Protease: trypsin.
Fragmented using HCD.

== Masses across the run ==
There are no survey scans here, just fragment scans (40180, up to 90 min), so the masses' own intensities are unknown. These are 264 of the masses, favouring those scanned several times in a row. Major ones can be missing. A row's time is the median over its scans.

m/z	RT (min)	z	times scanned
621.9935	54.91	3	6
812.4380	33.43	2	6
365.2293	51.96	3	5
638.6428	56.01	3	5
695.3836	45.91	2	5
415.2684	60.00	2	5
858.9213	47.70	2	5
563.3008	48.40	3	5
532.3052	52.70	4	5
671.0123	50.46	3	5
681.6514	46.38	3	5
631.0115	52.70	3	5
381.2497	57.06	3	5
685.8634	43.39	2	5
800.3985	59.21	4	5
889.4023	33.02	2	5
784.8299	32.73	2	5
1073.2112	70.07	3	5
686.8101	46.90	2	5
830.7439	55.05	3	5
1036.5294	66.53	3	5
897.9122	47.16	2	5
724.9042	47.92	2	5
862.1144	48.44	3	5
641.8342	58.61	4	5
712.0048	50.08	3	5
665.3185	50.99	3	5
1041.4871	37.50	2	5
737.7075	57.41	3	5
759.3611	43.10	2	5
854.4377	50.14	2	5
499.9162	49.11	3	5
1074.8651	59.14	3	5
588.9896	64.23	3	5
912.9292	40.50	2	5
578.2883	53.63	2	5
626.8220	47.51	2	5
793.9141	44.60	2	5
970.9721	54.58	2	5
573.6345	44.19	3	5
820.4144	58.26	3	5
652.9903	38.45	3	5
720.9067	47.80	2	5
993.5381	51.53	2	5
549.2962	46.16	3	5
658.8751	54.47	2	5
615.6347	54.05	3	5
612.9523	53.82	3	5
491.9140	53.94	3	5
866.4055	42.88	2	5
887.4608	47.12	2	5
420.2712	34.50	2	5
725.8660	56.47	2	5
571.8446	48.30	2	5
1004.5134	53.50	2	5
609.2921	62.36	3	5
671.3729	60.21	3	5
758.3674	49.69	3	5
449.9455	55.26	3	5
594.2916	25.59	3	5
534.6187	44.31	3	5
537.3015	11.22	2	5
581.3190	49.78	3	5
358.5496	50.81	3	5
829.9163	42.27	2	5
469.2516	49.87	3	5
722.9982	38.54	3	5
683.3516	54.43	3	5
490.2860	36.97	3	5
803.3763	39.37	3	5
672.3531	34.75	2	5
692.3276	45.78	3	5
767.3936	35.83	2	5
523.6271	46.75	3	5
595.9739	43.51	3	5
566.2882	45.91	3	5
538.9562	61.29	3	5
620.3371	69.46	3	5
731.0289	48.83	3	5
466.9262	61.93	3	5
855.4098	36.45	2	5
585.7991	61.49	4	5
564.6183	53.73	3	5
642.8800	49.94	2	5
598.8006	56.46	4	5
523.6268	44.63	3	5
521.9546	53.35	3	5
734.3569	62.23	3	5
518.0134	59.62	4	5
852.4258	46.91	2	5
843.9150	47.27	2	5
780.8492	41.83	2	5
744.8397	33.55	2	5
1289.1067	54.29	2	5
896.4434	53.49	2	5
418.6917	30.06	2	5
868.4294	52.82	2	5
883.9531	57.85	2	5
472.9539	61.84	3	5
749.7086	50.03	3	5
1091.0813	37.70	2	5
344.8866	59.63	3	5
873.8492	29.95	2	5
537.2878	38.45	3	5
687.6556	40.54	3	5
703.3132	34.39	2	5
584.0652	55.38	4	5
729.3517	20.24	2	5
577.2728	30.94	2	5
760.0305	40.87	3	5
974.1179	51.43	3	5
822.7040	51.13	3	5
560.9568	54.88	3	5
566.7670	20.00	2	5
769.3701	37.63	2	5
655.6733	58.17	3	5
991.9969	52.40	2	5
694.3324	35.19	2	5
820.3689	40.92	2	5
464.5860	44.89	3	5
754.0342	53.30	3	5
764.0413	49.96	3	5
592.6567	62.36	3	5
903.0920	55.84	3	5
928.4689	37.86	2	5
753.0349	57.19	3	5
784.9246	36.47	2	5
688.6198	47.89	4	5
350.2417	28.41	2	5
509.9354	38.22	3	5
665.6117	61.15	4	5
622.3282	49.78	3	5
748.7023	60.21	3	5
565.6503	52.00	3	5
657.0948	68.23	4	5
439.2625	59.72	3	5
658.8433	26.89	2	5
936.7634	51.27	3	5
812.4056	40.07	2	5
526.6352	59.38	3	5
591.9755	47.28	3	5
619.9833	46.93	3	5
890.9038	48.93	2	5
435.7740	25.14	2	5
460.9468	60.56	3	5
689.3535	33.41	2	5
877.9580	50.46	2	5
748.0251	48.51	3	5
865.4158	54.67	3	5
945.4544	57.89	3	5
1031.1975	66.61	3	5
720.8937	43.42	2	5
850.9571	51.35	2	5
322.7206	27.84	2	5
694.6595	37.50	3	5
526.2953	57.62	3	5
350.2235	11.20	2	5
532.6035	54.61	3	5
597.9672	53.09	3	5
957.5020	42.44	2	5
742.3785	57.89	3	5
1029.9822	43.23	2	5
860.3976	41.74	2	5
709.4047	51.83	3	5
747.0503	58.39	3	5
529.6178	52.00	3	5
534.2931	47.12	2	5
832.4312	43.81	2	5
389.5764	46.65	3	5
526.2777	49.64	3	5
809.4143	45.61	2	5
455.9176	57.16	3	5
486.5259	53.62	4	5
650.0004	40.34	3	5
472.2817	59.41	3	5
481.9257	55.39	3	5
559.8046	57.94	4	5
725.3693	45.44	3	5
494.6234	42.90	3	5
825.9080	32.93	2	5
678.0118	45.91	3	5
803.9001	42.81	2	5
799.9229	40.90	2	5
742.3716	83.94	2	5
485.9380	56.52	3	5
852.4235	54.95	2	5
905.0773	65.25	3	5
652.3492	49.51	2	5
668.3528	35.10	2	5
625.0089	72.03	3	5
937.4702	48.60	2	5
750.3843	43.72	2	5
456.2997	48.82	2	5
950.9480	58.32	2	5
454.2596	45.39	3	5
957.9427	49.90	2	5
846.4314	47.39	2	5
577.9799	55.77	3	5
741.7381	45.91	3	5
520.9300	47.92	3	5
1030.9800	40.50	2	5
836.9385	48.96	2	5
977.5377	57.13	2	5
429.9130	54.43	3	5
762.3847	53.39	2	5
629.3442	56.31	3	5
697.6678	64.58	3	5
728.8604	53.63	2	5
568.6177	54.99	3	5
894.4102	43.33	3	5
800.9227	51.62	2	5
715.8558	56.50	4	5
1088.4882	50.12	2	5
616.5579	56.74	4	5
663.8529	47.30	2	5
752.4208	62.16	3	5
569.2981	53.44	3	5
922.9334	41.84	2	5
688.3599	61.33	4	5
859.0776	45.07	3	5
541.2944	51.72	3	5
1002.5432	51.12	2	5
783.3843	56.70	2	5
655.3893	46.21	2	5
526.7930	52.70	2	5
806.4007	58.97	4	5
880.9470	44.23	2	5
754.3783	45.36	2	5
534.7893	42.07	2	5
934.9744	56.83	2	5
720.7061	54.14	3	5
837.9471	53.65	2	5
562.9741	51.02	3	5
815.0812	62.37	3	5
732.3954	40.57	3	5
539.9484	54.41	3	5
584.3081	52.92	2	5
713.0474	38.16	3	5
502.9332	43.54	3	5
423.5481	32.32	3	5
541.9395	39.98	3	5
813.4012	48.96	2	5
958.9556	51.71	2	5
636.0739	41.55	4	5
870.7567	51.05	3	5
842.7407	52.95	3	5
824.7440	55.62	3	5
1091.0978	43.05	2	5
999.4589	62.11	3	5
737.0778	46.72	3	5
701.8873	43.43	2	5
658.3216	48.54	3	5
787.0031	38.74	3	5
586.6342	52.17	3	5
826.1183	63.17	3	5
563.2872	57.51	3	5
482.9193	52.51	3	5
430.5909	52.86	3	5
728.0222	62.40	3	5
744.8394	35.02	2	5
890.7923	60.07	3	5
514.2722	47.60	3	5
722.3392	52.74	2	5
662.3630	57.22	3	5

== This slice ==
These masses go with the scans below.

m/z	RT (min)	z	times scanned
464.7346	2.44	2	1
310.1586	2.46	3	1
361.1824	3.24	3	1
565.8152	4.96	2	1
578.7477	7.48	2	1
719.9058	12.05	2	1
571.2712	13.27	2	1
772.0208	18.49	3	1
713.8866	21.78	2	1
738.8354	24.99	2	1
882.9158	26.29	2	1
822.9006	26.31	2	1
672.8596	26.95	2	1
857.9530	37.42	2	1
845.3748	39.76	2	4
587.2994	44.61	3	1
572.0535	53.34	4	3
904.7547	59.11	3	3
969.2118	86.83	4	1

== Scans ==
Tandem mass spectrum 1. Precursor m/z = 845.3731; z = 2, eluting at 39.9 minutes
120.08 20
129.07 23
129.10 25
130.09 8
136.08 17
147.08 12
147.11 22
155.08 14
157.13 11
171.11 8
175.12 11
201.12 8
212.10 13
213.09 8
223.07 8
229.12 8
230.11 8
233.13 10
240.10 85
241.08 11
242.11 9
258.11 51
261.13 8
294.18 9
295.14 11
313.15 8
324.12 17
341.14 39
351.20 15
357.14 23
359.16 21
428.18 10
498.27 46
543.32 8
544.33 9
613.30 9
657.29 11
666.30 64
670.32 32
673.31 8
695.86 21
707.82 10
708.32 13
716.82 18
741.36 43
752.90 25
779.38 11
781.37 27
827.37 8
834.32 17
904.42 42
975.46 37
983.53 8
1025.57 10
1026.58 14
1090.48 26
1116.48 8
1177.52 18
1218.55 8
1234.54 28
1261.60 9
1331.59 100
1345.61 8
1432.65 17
Labelled peaks: 147.11 is y1, 294.18 is y2, 351.20 is y3, 498.27 is y4, 613.30 is y5, 670.32 is y6, 741.36 is y7, 904.42 is y8, 975.46 is y9, 1090.48 is y10, 1177.52 is y11, 1234.54 is y12, 1331.59 is y13, 666.30 is y13^2, 1432.65 is y14, 716.82 is y14^2, 258.11 is b2, 359.16 is b3, 129.10 is y1-H2O, 130.09 is y1-NH3, 657.29 is y13-H2O^2, 707.82 is y14-H2O^2, 240.10 is b2-H2O, 241.08 is b2-NH3, 341.14 is b3-H2O, 230.11 is a2, 129.07 is int AG, 155.08 is int PG, 242.11 is int PGS, 357.14 is int PGSD, 428.18 is int PGSDA, 120.08 is imm. F, 136.08 is imm. Y, 708.32 is y14-H2O^2 isotope
Plausible peptides: {"EQTPGSDAYAGDFGFK": "99%"}

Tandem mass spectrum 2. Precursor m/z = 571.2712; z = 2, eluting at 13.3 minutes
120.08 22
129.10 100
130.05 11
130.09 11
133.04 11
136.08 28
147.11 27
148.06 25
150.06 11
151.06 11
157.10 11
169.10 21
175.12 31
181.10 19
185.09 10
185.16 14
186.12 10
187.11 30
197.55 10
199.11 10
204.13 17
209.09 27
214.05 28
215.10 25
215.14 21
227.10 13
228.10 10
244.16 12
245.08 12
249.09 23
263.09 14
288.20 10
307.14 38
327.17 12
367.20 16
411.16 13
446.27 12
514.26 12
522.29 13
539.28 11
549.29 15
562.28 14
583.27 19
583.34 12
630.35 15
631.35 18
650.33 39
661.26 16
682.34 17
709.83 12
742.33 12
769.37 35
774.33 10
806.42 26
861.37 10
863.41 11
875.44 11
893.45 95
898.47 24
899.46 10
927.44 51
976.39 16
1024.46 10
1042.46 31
Labelled peaks: 147.11 is y1, 204.13 is y2, 367.20 is y3, 583.27 is y5, 682.34 is y6, 769.37 is y7, 927.44 is y9, 1042.46 is y10, 215.10 is b2, 129.10 is y1-H2O, 130.09 is y1-NH3, 186.12 is y2-H2O, 1024.46 is y10-H2O, 187.11 is a2, 136.08 is imm. Y
Plausible peptides: {"VDGTSVSEYGK": "99%"}

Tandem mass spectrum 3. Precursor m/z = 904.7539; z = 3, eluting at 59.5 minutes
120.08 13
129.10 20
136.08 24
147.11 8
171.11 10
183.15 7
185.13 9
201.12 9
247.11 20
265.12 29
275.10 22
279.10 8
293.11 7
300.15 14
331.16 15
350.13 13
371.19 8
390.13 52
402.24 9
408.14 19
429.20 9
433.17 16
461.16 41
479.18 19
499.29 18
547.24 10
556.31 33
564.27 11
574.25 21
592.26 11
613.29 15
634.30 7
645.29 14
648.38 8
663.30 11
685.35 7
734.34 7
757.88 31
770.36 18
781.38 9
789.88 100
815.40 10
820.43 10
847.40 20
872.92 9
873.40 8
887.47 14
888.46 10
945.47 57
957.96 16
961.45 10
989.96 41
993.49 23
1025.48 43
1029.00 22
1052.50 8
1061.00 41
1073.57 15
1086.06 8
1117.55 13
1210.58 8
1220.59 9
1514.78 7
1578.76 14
Labelled peaks: 147.11 is y1, 402.24 is y4, 499.29 is y5, 556.31 is y6, 685.35 is y7, 945.47 is y9, 1073.57 is y10, 1220.59 is y11, 1578.76 is y14, 789.88 is y14^2, 847.40 is y15^2, 961.45 is y17^2, 989.96 is y18^2, 1025.48 is y19^2, 1061.00 is y20^2, 1117.55 is y21^2, 1210.58 is y23^2, 293.11 is b2, 408.14 is b3, 479.18 is b4, 592.26 is b5, 663.30 is b6, 734.34 is b7, 129.10 is y1-H2O, 757.88 is y14-CH4SO^2, 781.38 is y14-NH3^2, 815.40 is y15-CH4SO^2, 957.96 is y18-CH4SO^2, 993.49 is y19-CH4SO^2, 1029.00 is y20-CH4SO^2, 275.10 is b2-H2O, 390.13 is b3-H2O, 461.16 is b4-H2O, 574.25 is b5-H2O, 645.29 is b6-H2O, 265.12 is a2, 564.27 is a5, 171.11 is int GI, 185.13 is int AL, 279.10 is int YD, 300.15 is int DAL, 350.13 is int YDA, 371.19 is int DALA, 634.30 is int PFNM[Oxidation]K, 120.08 is imm. F, 136.08 is imm. Y
Plausible peptides: {"EYDALAAGIDDPFNM[Oxidation]KPYEGPPGTK": "99%"}

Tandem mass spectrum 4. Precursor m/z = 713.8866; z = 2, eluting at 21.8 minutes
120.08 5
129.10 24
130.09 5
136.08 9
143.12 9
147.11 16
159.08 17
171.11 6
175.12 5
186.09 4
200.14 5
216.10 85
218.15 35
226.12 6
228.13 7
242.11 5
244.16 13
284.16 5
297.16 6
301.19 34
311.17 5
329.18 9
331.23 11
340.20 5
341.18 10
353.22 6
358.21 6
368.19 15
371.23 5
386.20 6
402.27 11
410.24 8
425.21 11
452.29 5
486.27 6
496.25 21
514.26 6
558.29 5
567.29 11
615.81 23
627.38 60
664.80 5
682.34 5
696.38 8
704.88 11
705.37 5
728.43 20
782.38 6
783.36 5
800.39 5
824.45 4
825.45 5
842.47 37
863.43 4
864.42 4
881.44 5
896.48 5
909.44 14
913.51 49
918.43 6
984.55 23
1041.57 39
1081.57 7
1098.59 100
Labelled peaks: 147.11 is y1, 218.15 is y2, 331.23 is y3, 402.27 is y4, 627.38 is y6, 728.43 is y7, 842.47 is y8, 913.51 is y9, 984.55 is y10, 1041.57 is y11, 1098.59 is y12, 159.08 is b2, 216.10 is b3, 329.18 is b4, 386.20 is b5, 514.26 is b7, 800.39 is b10, 129.10 is y1-H2O, 130.09 is y1-NH3, 200.14 is y2-H2O, 825.45 is y8-NH3, 896.48 is y9-NH3, 1081.57 is y12-NH3, 311.17 is b4-H2O, 368.19 is b5-H2O, 425.21 is b6-H2O, 496.25 is b7-H2O, 567.29 is b8-H2O, 782.38 is b10-H2O, 783.36 is b10-NH3, 301.19 is a4, 358.21 is a5, 486.27 is a7, 704.88 is precursor-H2O^2, 705.37 is precursor-NH3^2, 143.12 is int GL-CO, 171.11 is int GL, 186.09 is int AN, 226.12 is int PQ, 228.13 is int GGL, 297.16 is int PQA, 410.24 is int PQAI
Plausible peptides: {"TGGLGGAANTPQAIAK": "99%"}

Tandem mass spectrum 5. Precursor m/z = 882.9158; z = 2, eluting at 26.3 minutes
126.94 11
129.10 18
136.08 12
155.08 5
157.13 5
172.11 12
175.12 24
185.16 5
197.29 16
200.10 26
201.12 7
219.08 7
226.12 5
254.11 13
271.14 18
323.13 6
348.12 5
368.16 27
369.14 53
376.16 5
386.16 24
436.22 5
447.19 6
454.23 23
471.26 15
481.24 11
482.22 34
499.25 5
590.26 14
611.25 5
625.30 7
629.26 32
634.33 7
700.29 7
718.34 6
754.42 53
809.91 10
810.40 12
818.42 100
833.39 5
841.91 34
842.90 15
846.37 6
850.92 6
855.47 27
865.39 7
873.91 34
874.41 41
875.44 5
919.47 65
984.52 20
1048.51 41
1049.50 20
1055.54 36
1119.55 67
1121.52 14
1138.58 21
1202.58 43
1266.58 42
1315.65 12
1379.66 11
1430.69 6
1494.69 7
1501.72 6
Labelled peaks: 175.12 is y1, 634.33 is y5, 818.42 is y7, 919.47 is y8, 1048.51 is y9, 1119.55 is y10, 1266.58 is y11, 1379.66 is y12, 1494.69 is y13, 200.10 is b2, 271.14 is b3, 386.16 is b4, 499.25 is b5, 846.37 is b8, 754.42 is y7-CH4SO, 855.47 is y8-CH4SO, 1055.54 is y10-CH4SO, 1202.58 is y11-CH4SO, 1430.69 is y13-CH4SO, 1501.72 is y14-CH4SO, 254.11 is b3-NH3, 368.16 is b4-H2O, 369.14 is b4-NH3, 481.24 is b5-H2O, 482.22 is b5-NH3, 629.26 is b6-NH3, 700.29 is b7-NH3, 172.11 is a2, 471.26 is a5, 873.91 is precursor-H2O^2, 874.41 is precursor-NH3^2, 219.08 is int M[Oxidation]A, 348.12 is int M[Oxidation]AE, 447.19 is int ADIM[Oxidation]
Plausible peptides: {"QAADIM[Oxidation]AETPSAM[Oxidation]QLR": "99%"}

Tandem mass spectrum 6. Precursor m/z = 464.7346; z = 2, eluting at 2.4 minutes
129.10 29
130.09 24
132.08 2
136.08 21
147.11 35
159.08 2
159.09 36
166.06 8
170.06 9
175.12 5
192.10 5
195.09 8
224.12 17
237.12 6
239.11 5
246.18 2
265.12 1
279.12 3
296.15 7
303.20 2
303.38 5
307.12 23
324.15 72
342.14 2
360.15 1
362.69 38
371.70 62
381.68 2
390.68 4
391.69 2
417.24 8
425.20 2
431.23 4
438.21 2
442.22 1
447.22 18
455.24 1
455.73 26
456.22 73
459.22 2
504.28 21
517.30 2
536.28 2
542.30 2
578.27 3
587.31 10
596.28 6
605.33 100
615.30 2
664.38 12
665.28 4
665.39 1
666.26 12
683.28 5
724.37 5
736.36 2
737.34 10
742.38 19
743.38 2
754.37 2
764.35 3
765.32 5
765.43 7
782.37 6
Labelled peaks: 147.11 is y1, 246.18 is y2, 303.20 is y3, 417.24 is y5, 504.28 is y6, 605.33 is y7, 742.38 is y8, 371.70 is y8^2, 324.15 is b2, 425.20 is b3, 129.10 is y1-H2O, 130.09 is y1-NH3, 587.31 is y7-H2O, 724.37 is y8-H2O, 362.69 is y8-H2O^2, 665.28 is b7-H2O, 764.35 is b8-H2O, 296.15 is a2, 455.73 is precursor-H2O^2, 456.22 is precursor-NH3^2, 239.11 is int HT, 159.09 is imm. W
Plausible peptides: {"WHTSGGGVK": "99%"}

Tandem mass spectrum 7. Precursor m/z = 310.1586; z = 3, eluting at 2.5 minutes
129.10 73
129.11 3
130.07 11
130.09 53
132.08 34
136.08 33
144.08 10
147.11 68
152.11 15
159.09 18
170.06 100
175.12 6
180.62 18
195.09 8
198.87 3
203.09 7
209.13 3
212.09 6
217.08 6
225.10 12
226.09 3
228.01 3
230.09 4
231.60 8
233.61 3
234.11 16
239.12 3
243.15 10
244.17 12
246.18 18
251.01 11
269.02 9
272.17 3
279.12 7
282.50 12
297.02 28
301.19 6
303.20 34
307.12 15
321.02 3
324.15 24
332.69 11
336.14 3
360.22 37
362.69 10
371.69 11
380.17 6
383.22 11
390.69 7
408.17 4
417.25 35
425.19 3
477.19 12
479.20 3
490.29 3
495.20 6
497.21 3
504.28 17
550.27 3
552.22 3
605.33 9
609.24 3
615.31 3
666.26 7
The same neutral mass as scan 6, in a different charge state and at about the same time. Shared peaks include that scan's b3, y1, y2, y3, y5, y6, y7 and y8^2.
Labelled peaks: 147.11 is y1, 246.18 is y2, 303.20 is y3, 152.11 is y3^2, 360.22 is y4, 180.62 is y4^2, 417.25 is y5, 209.13 is y5^2, 504.28 is y6, 605.33 is y7, 371.69 is y8^2, 324.15 is b2, 425.19 is b3, 129.10 is y1-H2O, 130.09 is y1-NH3, 362.69 is y8-H2O^2, 159.09 is imm. W
Plausible peptides: {"WHTSGGGVK": "99%"}

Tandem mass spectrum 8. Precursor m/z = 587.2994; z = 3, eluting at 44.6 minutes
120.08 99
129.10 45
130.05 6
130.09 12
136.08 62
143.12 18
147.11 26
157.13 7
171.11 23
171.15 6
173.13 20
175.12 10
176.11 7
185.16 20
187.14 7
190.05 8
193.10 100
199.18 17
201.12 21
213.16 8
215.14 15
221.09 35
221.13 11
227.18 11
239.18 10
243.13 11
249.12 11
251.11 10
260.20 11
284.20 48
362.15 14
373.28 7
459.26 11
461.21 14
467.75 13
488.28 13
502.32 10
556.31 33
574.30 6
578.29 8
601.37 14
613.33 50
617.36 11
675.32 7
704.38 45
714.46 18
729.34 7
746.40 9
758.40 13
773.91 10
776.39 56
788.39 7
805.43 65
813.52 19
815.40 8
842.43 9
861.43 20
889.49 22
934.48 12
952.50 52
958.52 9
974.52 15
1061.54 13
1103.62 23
Labelled peaks: 147.11 is y1, 675.32 is y6, 729.34 is b7, 842.43 is b8, 129.10 is y1-H2O, 130.09 is y1-NH3, 201.12 is y2-NH3, 157.13 is a2
Plausible peptides: {"LADDRSALLEEAEQAK with an M+1 precursor": "40%"}

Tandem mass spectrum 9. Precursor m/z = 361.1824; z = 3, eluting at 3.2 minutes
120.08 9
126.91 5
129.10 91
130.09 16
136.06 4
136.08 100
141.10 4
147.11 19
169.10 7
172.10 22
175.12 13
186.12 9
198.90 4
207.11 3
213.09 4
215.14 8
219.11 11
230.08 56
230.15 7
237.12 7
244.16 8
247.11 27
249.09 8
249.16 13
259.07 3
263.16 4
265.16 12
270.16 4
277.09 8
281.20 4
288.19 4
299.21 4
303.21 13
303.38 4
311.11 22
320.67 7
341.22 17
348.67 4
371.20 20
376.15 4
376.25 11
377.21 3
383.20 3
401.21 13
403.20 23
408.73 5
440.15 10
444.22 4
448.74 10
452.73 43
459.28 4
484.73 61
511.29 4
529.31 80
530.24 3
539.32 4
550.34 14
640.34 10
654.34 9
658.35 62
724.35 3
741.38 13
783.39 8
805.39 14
Labelled peaks: 147.11 is y1, 303.21 is y2, 529.31 is y4, 265.16 is y4^2, 658.35 is y5, 805.39 is y6, 403.20 is y6^2, 484.73 is y7^2, 129.10 is y1-H2O, 130.09 is y1-NH3, 640.34 is y5-H2O, 320.67 is y5-H2O^2, 371.20 is y6-CH4SO^2, 452.73 is y7-CH4SO^2, 249.16 is a2, 249.09 is int M[Oxidation]E-CO, 259.07 is int M[Oxidation]E-H2O, 277.09 is int M[Oxidation]E, 311.11 is int YM[Oxidation], 440.15 is int YM[Oxidation]E, 136.08 is imm. Y
Plausible peptides: {"IYM[Oxidation]EPERK": "99%"}

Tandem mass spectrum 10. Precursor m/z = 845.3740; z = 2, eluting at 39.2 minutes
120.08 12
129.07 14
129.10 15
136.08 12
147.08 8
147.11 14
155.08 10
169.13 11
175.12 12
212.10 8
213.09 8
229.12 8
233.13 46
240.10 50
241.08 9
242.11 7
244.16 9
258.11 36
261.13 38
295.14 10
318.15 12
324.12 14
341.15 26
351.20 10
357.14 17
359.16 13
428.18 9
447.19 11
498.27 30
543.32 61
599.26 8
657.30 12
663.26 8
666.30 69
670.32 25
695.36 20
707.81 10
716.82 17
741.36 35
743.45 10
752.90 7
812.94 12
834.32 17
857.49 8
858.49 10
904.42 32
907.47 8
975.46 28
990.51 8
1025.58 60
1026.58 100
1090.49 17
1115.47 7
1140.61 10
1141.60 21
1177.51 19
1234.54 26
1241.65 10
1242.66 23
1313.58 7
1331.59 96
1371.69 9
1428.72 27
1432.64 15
The same precursor as scan 1. The peaks in common include that scan's y9, y10, y11, y12, y13, y13^2, y14 and y14^2.
Labelled peaks: 147.11 is y1, 351.20 is y3, 498.27 is y4, 670.32 is y6, 741.36 is y7, 904.42 is y8, 975.46 is y9, 1090.49 is y10, 1177.51 is y11, 1234.54 is y12, 1331.59 is y13, 666.30 is y13^2, 1432.64 is y14, 716.82 is y14^2, 258.11 is b2, 359.16 is b3, 129.10 is y1-H2O, 1313.58 is y13-H2O, 657.30 is y13-H2O^2, 707.81 is y14-H2O^2, 240.10 is b2-H2O, 241.08 is b2-NH3, 341.15 is b3-H2O, 129.07 is int AG, 155.08 is int PG, 242.11 is int PGS, 357.14 is int PGSD, 428.18 is int PGSDA, 120.08 is imm. F, 136.08 is imm. Y
Plausible peptides: {"EQTPGSDAYAGDFGFK": "99%"}

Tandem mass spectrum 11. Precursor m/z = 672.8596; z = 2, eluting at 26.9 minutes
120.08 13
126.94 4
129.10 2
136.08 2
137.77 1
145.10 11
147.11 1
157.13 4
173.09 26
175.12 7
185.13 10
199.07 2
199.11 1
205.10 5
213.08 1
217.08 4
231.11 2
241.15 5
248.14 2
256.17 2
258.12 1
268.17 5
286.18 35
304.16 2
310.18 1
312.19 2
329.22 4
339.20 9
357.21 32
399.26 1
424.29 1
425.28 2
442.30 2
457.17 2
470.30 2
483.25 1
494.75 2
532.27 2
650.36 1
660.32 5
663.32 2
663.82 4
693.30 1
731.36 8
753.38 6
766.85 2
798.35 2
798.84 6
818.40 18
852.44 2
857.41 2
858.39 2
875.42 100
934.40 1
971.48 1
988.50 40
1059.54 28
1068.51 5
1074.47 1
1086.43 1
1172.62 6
Labelled peaks: 175.12 is y1, 304.16 is y2, 532.27 is y4, 660.32 is y5, 731.36 is y6, 818.40 is y7, 875.42 is y8, 988.50 is y9, 494.75 is y9^2, 1059.54 is y10, 1172.62 is y11, 173.09 is b2, 286.18 is b3, 357.21 is b4, 470.30 is b5, 857.41 is y8-H2O, 858.39 is y8-NH3, 971.48 is y9-NH3, 268.17 is b3-H2O, 339.20 is b4-H2O, 145.10 is a2, 329.22 is a4, 442.30 is a5, 157.13 is int AL-CO, 185.13 is int AL, 256.17 is int ALA
Plausible peptides: {"TALAIGSAQEVQ[Deamidated]R": "98%"}

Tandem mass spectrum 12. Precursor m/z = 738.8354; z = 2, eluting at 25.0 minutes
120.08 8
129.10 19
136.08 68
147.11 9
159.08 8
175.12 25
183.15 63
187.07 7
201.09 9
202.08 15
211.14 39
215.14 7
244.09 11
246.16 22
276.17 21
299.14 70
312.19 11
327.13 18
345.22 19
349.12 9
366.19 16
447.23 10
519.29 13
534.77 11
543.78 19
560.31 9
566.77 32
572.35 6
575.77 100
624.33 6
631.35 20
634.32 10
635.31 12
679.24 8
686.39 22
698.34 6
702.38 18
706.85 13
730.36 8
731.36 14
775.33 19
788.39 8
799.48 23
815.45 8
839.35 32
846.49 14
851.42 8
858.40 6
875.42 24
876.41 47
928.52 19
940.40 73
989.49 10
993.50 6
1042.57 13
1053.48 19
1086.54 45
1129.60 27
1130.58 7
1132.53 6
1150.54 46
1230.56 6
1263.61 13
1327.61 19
Labelled peaks: 175.12 is y1, 276.17 is y2, 839.35 is y7, 940.40 is y8, 1053.48 is y9, 1150.54 is y10, 575.77 is y10^2, 327.13 is b2, 876.41 is y8-CH4SO, 989.49 is y9-CH4SO, 1086.54 is y10-CH4SO, 1132.53 is y10-H2O, 543.78 is y10-CH4SO^2, 566.77 is y10-H2O^2, 299.14 is a2, 312.19 is int PLT, 136.08 is imm. Y
Plausible peptides: {"YYPLTGM[Oxidation]TEETR": "99%"}
Likely interfering peptide: SGGM[Oxidation]SNELNNIVAR (2+), giving 202.08 is b3, 246.16 is y2, 345.22 is y3, 349.12 is b4, 572.35 is y5, 686.39 is y6, 928.52 is y8, 1042.57 is y9, 1129.60 is y10

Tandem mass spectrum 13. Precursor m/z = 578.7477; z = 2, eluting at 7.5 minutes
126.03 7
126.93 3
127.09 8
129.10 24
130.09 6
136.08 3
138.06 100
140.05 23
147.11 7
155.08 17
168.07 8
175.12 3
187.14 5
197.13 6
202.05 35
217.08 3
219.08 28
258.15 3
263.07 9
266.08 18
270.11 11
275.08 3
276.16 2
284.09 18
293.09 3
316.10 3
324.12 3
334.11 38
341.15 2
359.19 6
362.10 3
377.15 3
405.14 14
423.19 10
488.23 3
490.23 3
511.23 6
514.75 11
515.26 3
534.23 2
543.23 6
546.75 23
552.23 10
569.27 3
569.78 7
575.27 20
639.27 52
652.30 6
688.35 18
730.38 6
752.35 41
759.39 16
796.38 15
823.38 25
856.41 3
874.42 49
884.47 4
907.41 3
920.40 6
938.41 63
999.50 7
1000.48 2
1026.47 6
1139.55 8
Labelled peaks: 147.11 is y1, 276.16 is y2, 423.19 is y3, 552.23 is y4, 639.27 is y5, 752.35 is y6, 823.38 is y7, 938.41 is y8, 543.23 is y9^2, 219.08 is b2, 334.11 is b3, 405.14 is b4, 129.10 is y1-H2O, 130.09 is y1-NH3, 258.15 is y2-H2O, 359.19 is y3-CH4SO, 488.23 is y4-CH4SO, 534.23 is y4-H2O, 575.27 is y5-CH4SO, 688.35 is y6-CH4SO, 759.39 is y7-CH4SO, 874.42 is y8-CH4SO, 920.40 is y8-H2O, 511.23 is y9-CH4SO^2, 155.08 is b2-CH4SO, 270.11 is b3-CH4SO, 316.10 is b3-H2O, 341.15 is b4-CH4SO, 377.15 is a4, 546.75 is precursor-CH4SO^2
Plausible peptides: {"AM[Oxidation]DALSEM[Oxidation]EK": "99%"}

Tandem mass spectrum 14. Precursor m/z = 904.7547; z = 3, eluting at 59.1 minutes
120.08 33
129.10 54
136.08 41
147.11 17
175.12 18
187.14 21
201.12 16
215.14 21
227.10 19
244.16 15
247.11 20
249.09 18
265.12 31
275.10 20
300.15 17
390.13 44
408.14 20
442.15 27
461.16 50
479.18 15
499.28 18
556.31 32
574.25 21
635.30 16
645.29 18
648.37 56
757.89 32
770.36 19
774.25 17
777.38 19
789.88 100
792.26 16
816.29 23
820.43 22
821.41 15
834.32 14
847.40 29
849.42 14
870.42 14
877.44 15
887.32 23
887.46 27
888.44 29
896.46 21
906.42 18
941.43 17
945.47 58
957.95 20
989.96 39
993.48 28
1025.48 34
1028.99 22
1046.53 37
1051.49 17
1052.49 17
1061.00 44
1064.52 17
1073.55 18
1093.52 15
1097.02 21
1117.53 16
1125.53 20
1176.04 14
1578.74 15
Same precursor as scan 3 and at about the same time. Recurring here: scan 3's y10, y14, y14^2, y15^2, y18^2, y19^2, y20^2 and y21^2.
Labelled peaks: 147.11 is y1, 499.28 is y5, 556.31 is y6, 945.47 is y9, 1073.55 is y10, 1578.74 is y14, 789.88 is y14^2, 847.40 is y15^2, 989.96 is y18^2, 1025.48 is y19^2, 1061.00 is y20^2, 1117.53 is y21^2, 408.14 is b3, 479.18 is b4, 129.10 is y1-H2O, 993.48 is y19-CH4SO^2, 1028.99 is y20-CH4SO^2, 1052.49 is y20-NH3^2, 275.10 is b2-H2O, 390.13 is b3-H2O, 461.16 is b4-H2O, 574.25 is b5-H2O, 645.29 is b6-H2O, 265.12 is a2, 300.15 is int DAL, 120.08 is imm. F, 136.08 is imm. Y
Plausible peptides: {"EYDALAAGIDDPFNM[Oxidation]KPYEGPPGTK": "99%"}

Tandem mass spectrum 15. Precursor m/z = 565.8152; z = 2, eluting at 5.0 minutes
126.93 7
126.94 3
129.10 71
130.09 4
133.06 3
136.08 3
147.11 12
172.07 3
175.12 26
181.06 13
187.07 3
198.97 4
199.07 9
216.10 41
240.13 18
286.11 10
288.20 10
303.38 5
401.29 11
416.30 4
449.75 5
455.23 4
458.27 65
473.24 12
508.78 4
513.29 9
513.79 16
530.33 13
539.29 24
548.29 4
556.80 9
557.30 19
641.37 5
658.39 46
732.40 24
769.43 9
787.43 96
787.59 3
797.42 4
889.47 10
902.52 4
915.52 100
Labelled peaks: 175.12 is y1, 288.20 is y2, 401.29 is y3, 530.33 is y4, 658.39 is y5, 787.43 is y6, 915.52 is y7, 458.27 is y7^2, 216.10 is b2, 473.24 is b4, 641.37 is y5-NH3, 769.43 is y6-H2O, 449.75 is y7-NH3^2, 513.79 is y8-NH3^2, 199.07 is b2-NH3, 455.23 is b4-H2O, 556.80 is precursor-H2O^2, 557.30 is precursor-NH3^2
Plausible peptides: {"SQKEQEIIR": "90%"}

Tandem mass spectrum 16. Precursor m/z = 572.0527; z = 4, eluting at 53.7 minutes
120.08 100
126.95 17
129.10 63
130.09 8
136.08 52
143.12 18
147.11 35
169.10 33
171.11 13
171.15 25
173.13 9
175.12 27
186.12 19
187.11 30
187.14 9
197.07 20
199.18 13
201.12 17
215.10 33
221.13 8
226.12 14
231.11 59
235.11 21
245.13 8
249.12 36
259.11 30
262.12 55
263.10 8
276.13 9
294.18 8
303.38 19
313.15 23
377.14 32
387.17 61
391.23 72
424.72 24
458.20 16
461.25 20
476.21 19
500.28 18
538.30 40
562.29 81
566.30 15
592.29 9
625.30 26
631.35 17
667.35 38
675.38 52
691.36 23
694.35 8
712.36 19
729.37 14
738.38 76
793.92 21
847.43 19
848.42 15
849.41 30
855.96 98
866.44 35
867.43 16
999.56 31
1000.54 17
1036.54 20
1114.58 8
Labelled peaks: 175.12 is y1, 461.25 is y4, 562.29 is y5, 675.38 is y6, 999.56 is y9, 500.28 is y9^2, 1114.58 is y10, 855.96 is y15^2, 729.37 is y19^3, 215.10 is b2, 476.21 is b4, 458.20 is b4-H2O, 187.11 is a2, 377.14 is int DFN, 712.36 is int PQDKKD, 120.08 is imm. F
Plausible peptides: {"VDFNVPQDKKDPNIITNTAR": "99%"}

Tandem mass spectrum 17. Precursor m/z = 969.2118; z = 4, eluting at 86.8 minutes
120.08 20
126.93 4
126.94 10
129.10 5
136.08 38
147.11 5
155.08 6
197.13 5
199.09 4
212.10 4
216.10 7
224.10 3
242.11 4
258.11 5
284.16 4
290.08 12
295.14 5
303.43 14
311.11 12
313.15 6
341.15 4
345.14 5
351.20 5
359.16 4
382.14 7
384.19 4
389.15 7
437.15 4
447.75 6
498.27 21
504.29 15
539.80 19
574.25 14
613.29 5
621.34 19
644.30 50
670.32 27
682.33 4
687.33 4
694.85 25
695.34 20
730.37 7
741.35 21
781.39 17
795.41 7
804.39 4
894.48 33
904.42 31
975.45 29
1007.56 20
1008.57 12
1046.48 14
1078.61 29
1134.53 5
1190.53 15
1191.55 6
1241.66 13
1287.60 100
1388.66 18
Labelled peaks: 147.11 is y1, 351.20 is y3, 498.27 is y4, 613.29 is y5, 670.32 is y6, 741.35 is y7, 904.42 is y8, 975.45 is y9, 1046.48 is y10, 1190.53 is y12, 1287.60 is y13, 644.30 is y13^2, 1388.66 is y14, 197.13 is b2, 129.10 is y1-H2O, 155.08 is int PG, 216.10 is int SQ, 224.10 is int PGS-H2O, 242.11 is int PGS, 258.11 is int QE, 290.08 is int C[Carbamidomethyl]E, 311.11 is int YM[Oxidation], 313.15 is int PGSA, 345.14 is int SQE, 382.14 is int AYM[Oxidation], 384.19 is int QTPG, 389.15 is int C[Carbamidomethyl]EV, 437.15 is int FC[Carbamidomethyl]E, 120.08 is imm. F, 136.08 is imm. Y
Plausible peptides: {"VPATGWGQILAYM[Oxidation]AFC[Carbamidomethyl]EVSQEQTPGSAAYAGDFGFK with an M+3 precursor": "70%", "VPATGW[Oxidation]GQILAYMAFC[Carbamidomethyl]EVSQEQTPGSAAYAGDFGFK with an M+3 precursor": "10%"}
The peaks do not settle the modification site.

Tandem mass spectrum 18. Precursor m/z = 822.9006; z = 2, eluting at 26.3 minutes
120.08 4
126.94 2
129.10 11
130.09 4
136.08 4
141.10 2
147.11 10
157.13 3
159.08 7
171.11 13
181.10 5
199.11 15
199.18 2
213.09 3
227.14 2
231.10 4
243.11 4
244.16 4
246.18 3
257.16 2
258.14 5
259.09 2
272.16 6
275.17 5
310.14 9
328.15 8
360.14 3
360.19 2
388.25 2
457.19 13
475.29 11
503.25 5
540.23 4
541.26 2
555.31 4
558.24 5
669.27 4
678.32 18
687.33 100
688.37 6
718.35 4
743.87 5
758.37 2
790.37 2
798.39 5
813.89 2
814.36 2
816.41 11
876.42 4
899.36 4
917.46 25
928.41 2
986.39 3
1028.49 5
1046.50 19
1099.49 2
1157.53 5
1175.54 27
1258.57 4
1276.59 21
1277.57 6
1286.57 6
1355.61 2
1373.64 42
Labelled peaks: 147.11 is y1, 275.17 is y2, 388.25 is y3, 475.29 is y4, 816.41 is y7, 917.46 is y8, 1046.50 is y9, 1175.54 is y10, 1276.59 is y11, 1373.64 is y12, 687.33 is y12^2, 743.87 is y13^2, 159.08 is b2, 272.16 is b3, 129.10 is y1-H2O, 130.09 is y1-NH3, 257.16 is y2-H2O, 258.14 is y2-NH3, 798.39 is y7-H2O, 1028.49 is y9-H2O, 1157.53 is y10-H2O, 1258.57 is y11-H2O, 678.32 is y12-H2O^2, 244.16 is a3, 171.11 is int GI, 181.10 is int PT-H2O, 199.11 is int PT, 213.09 is int PD, 231.10 is int TE, 259.09 is int EE, 310.14 is int PTE-H2O, 328.15 is int PTE, 457.19 is int PTEE, 541.26 is int PDSLQ, 558.24 is int PTEET
Plausible peptides: {"TGIPTEETEPDSLQK": "99%"}

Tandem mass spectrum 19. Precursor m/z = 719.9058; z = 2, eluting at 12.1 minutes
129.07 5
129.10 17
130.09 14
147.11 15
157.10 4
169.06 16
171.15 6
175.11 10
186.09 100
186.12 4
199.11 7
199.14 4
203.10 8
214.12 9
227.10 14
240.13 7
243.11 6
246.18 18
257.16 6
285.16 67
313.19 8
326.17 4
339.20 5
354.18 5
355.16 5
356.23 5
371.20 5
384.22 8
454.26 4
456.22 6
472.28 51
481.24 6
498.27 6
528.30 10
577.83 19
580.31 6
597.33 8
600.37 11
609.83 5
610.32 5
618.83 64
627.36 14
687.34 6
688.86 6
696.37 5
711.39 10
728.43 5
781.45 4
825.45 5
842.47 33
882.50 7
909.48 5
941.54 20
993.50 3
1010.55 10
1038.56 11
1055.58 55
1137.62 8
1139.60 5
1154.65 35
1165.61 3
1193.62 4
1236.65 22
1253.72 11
Labelled peaks: 147.11 is y1, 246.18 is y2, 472.28 is y4, 600.37 is y5, 728.43 is y6, 842.47 is y7, 941.54 is y8, 1055.58 is y9, 528.30 is y9^2, 1154.65 is y10, 577.83 is y10^2, 1253.72 is y11, 627.36 is y11^2, 186.09 is b2, 285.16 is b3, 384.22 is b4, 498.27 is b5, 597.33 is b6, 1193.62 is b11, 129.10 is y1-H2O, 130.09 is y1-NH3, 454.26 is y4-H2O, 825.45 is y7-NH3, 1038.56 is y9-NH3, 1137.62 is y10-NH3, 169.06 is b2-NH3, 481.24 is b5-NH3, 580.31 is b6-NH3, 257.16 is a3, 356.23 is a4, 711.39 is precursor-NH3^2, 171.15 is int VV-CO, 186.12 is int VN-CO, 199.11 is int PE-CO, 199.14 is int VV, 214.12 is int VN, 227.10 is int PE, 243.11 is int NQ, 313.19 is int VVN, 326.17 is int PEV, 371.20 is int NQK
Plausible peptides: {"GQVVNVNQKPEVK": "99%"}
Likely interfering peptide: TTPEQTYELTKK (2+), giving 203.10 is b2, 781.45 is y6, 882.50 is y7, 1010.55 is y8, 1139.60 is y9, 1236.65 is y10

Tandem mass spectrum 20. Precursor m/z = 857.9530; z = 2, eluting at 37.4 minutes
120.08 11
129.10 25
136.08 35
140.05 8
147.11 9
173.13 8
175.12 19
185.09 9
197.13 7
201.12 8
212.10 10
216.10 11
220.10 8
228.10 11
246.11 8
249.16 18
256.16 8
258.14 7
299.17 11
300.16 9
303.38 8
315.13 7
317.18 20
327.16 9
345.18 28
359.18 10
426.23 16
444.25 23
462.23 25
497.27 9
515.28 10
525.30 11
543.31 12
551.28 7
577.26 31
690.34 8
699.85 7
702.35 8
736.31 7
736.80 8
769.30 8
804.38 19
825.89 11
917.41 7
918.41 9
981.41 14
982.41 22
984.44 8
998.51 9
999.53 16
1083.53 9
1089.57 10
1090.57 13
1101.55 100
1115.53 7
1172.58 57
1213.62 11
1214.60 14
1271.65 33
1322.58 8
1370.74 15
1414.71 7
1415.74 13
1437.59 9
Labelled peaks: 147.11 is y1, 462.23 is y6, 577.26 is y7, 690.34 is y8, 804.38 is y9, 1101.55 is y12, 551.28 is y12^2, 1172.58 is y13, 1271.65 is y14, 1370.74 is y15, 246.11 is b3, 345.18 is b4, 444.25 is b5, 543.31 is b6, 129.10 is y1-H2O, 1083.53 is y12-H2O, 228.10 is b3-H2O, 327.16 is b4-H2O, 426.23 is b5-H2O, 525.30 is b6-H2O, 317.18 is a4, 173.13 is int TV-CO, 201.12 is int TV, 256.16 is int GVV, 258.14 is int TGV
Plausible peptides: {"STGVVVAPTVNIN[Deamidated]GGGSGK": "99%"}

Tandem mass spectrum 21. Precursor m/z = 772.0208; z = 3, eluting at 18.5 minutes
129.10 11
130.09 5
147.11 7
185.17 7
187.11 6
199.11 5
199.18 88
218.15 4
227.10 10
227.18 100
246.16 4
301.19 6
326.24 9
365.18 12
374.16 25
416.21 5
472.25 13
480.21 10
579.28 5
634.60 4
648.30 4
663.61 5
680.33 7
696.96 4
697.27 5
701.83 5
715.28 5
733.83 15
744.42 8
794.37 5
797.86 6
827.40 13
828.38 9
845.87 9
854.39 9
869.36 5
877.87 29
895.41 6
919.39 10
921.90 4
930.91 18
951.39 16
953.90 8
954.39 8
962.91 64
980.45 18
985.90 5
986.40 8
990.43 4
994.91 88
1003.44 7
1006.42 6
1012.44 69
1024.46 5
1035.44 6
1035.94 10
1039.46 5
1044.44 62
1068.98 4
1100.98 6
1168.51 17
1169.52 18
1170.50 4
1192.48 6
Labelled peaks: 147.11 is y1, 218.15 is y2, 365.18 is y3, 480.21 is y4, 579.28 is y5, 680.33 is y6, 794.37 is y7, 895.41 is y8, 1024.46 is y9, 648.30 is y11^2, 733.83 is y13^2, 797.86 is y14^2, 877.87 is y15^2, 951.39 is y16^2, 994.91 is y17^2, 663.61 is y17^3, 1044.44 is y18^2, 1100.98 is y19^2, 227.18 is b2, 326.24 is b3, 129.10 is y1-H2O, 130.09 is y1-NH3, 301.19 is y3-CH4SO, 416.21 is y4-CH4SO, 701.83 is y13-CH4SO^2, 845.87 is y15-CH4SO^2, 869.36 is y15-NH3^2, 919.39 is y16-CH4SO^2, 962.91 is y17-CH4SO^2, 985.90 is y17-H2O^2, 986.40 is y17-NH3^2, 1012.44 is y18-CH4SO^2, 1035.44 is y18-H2O^2, 1068.98 is y19-CH4SO^2, 199.18 is a2, 187.11 is int VS, 1035.94 is y18-H2O^2 isotope
Plausible peptides: {"LLVSM[Oxidation]C[Carbamidomethyl]QGNRDETNTVDM[Oxidation]AK": "99%"}

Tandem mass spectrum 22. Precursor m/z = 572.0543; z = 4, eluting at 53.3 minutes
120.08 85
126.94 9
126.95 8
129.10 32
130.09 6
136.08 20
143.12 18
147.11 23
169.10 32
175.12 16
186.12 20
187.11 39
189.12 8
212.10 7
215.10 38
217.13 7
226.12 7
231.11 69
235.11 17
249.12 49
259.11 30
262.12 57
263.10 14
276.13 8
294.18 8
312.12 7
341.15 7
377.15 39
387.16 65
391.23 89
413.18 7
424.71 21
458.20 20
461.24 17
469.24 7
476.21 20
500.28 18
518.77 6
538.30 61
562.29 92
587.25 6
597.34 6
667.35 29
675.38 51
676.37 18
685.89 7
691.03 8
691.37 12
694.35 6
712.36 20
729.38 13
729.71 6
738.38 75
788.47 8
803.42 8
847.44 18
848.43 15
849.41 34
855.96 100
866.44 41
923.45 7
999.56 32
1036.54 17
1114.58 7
Same precursor as scan 16 and at about the same time. Recurring here: that scan's y4, y5, y6, y9, y9^2, y10, y15^2 and y19^3.
Labelled peaks: 175.12 is y1, 461.24 is y4, 562.29 is y5, 675.38 is y6, 788.47 is y7, 999.56 is y9, 500.28 is y9^2, 1114.58 is y10, 685.89 is y12^2, 855.96 is y15^2, 691.03 is y18^3, 729.38 is y19^3, 215.10 is b2, 476.21 is b4, 847.44 is y15-NH3^2, 458.20 is b4-H2O, 187.11 is a2, 341.15 is int PQD, 377.15 is int DFN, 469.24 is int PQDK, 597.34 is int PQDKK, 712.36 is int PQDKKD, 120.08 is imm. F, 691.37 is y18^3 isotope
Plausible peptides: {"VDFNVPQDKKDPNIITNTAR": "99%"}

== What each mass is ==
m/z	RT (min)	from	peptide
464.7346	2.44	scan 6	WHTSGGGVK
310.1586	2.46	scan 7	WHTSGGGVK
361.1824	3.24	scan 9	IYM[Oxidation]EPERK
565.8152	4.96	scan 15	SQKEQEIIR
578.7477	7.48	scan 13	AM[Oxidation]DALSEM[Oxidation]EK
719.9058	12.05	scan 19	GQVVNVNQKPEVK
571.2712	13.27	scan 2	VDGTSVSEYGK
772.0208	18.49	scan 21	LLVSM[Oxidation]C[Carbamidomethyl]QGNRDETNTVDM[Oxidation]AK
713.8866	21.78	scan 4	TGGLGGAANTPQAIAK
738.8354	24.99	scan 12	YYPLTGM[Oxidation]TEETR
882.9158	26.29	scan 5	QAADIM[Oxidation]AETPSAM[Oxidation]QLR
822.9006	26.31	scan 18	TGIPTEETEPDSLQK
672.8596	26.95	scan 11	TALAIGSAQEVQ[Deamidated]R
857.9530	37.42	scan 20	STGVVVAPTVNIN[Deamidated]GGGSGK
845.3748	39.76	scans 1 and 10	EQTPGSDAYAGDFGFK
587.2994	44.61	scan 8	LADDRSALLEEAEQAK with an M+1 precursor (only a guess)
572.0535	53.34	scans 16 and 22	VDFNVPQDKKDPNIITNTAR
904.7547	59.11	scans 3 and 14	EYDALAAGIDDPFNM[Oxidation]KPYEGPPGTK
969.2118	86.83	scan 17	VPATGWGQILAYM[Oxidation]AFC[Carbamidomethyl]EVSQEQTPGSAAYAGDFGFK with an M+3 precursor (site uncertain)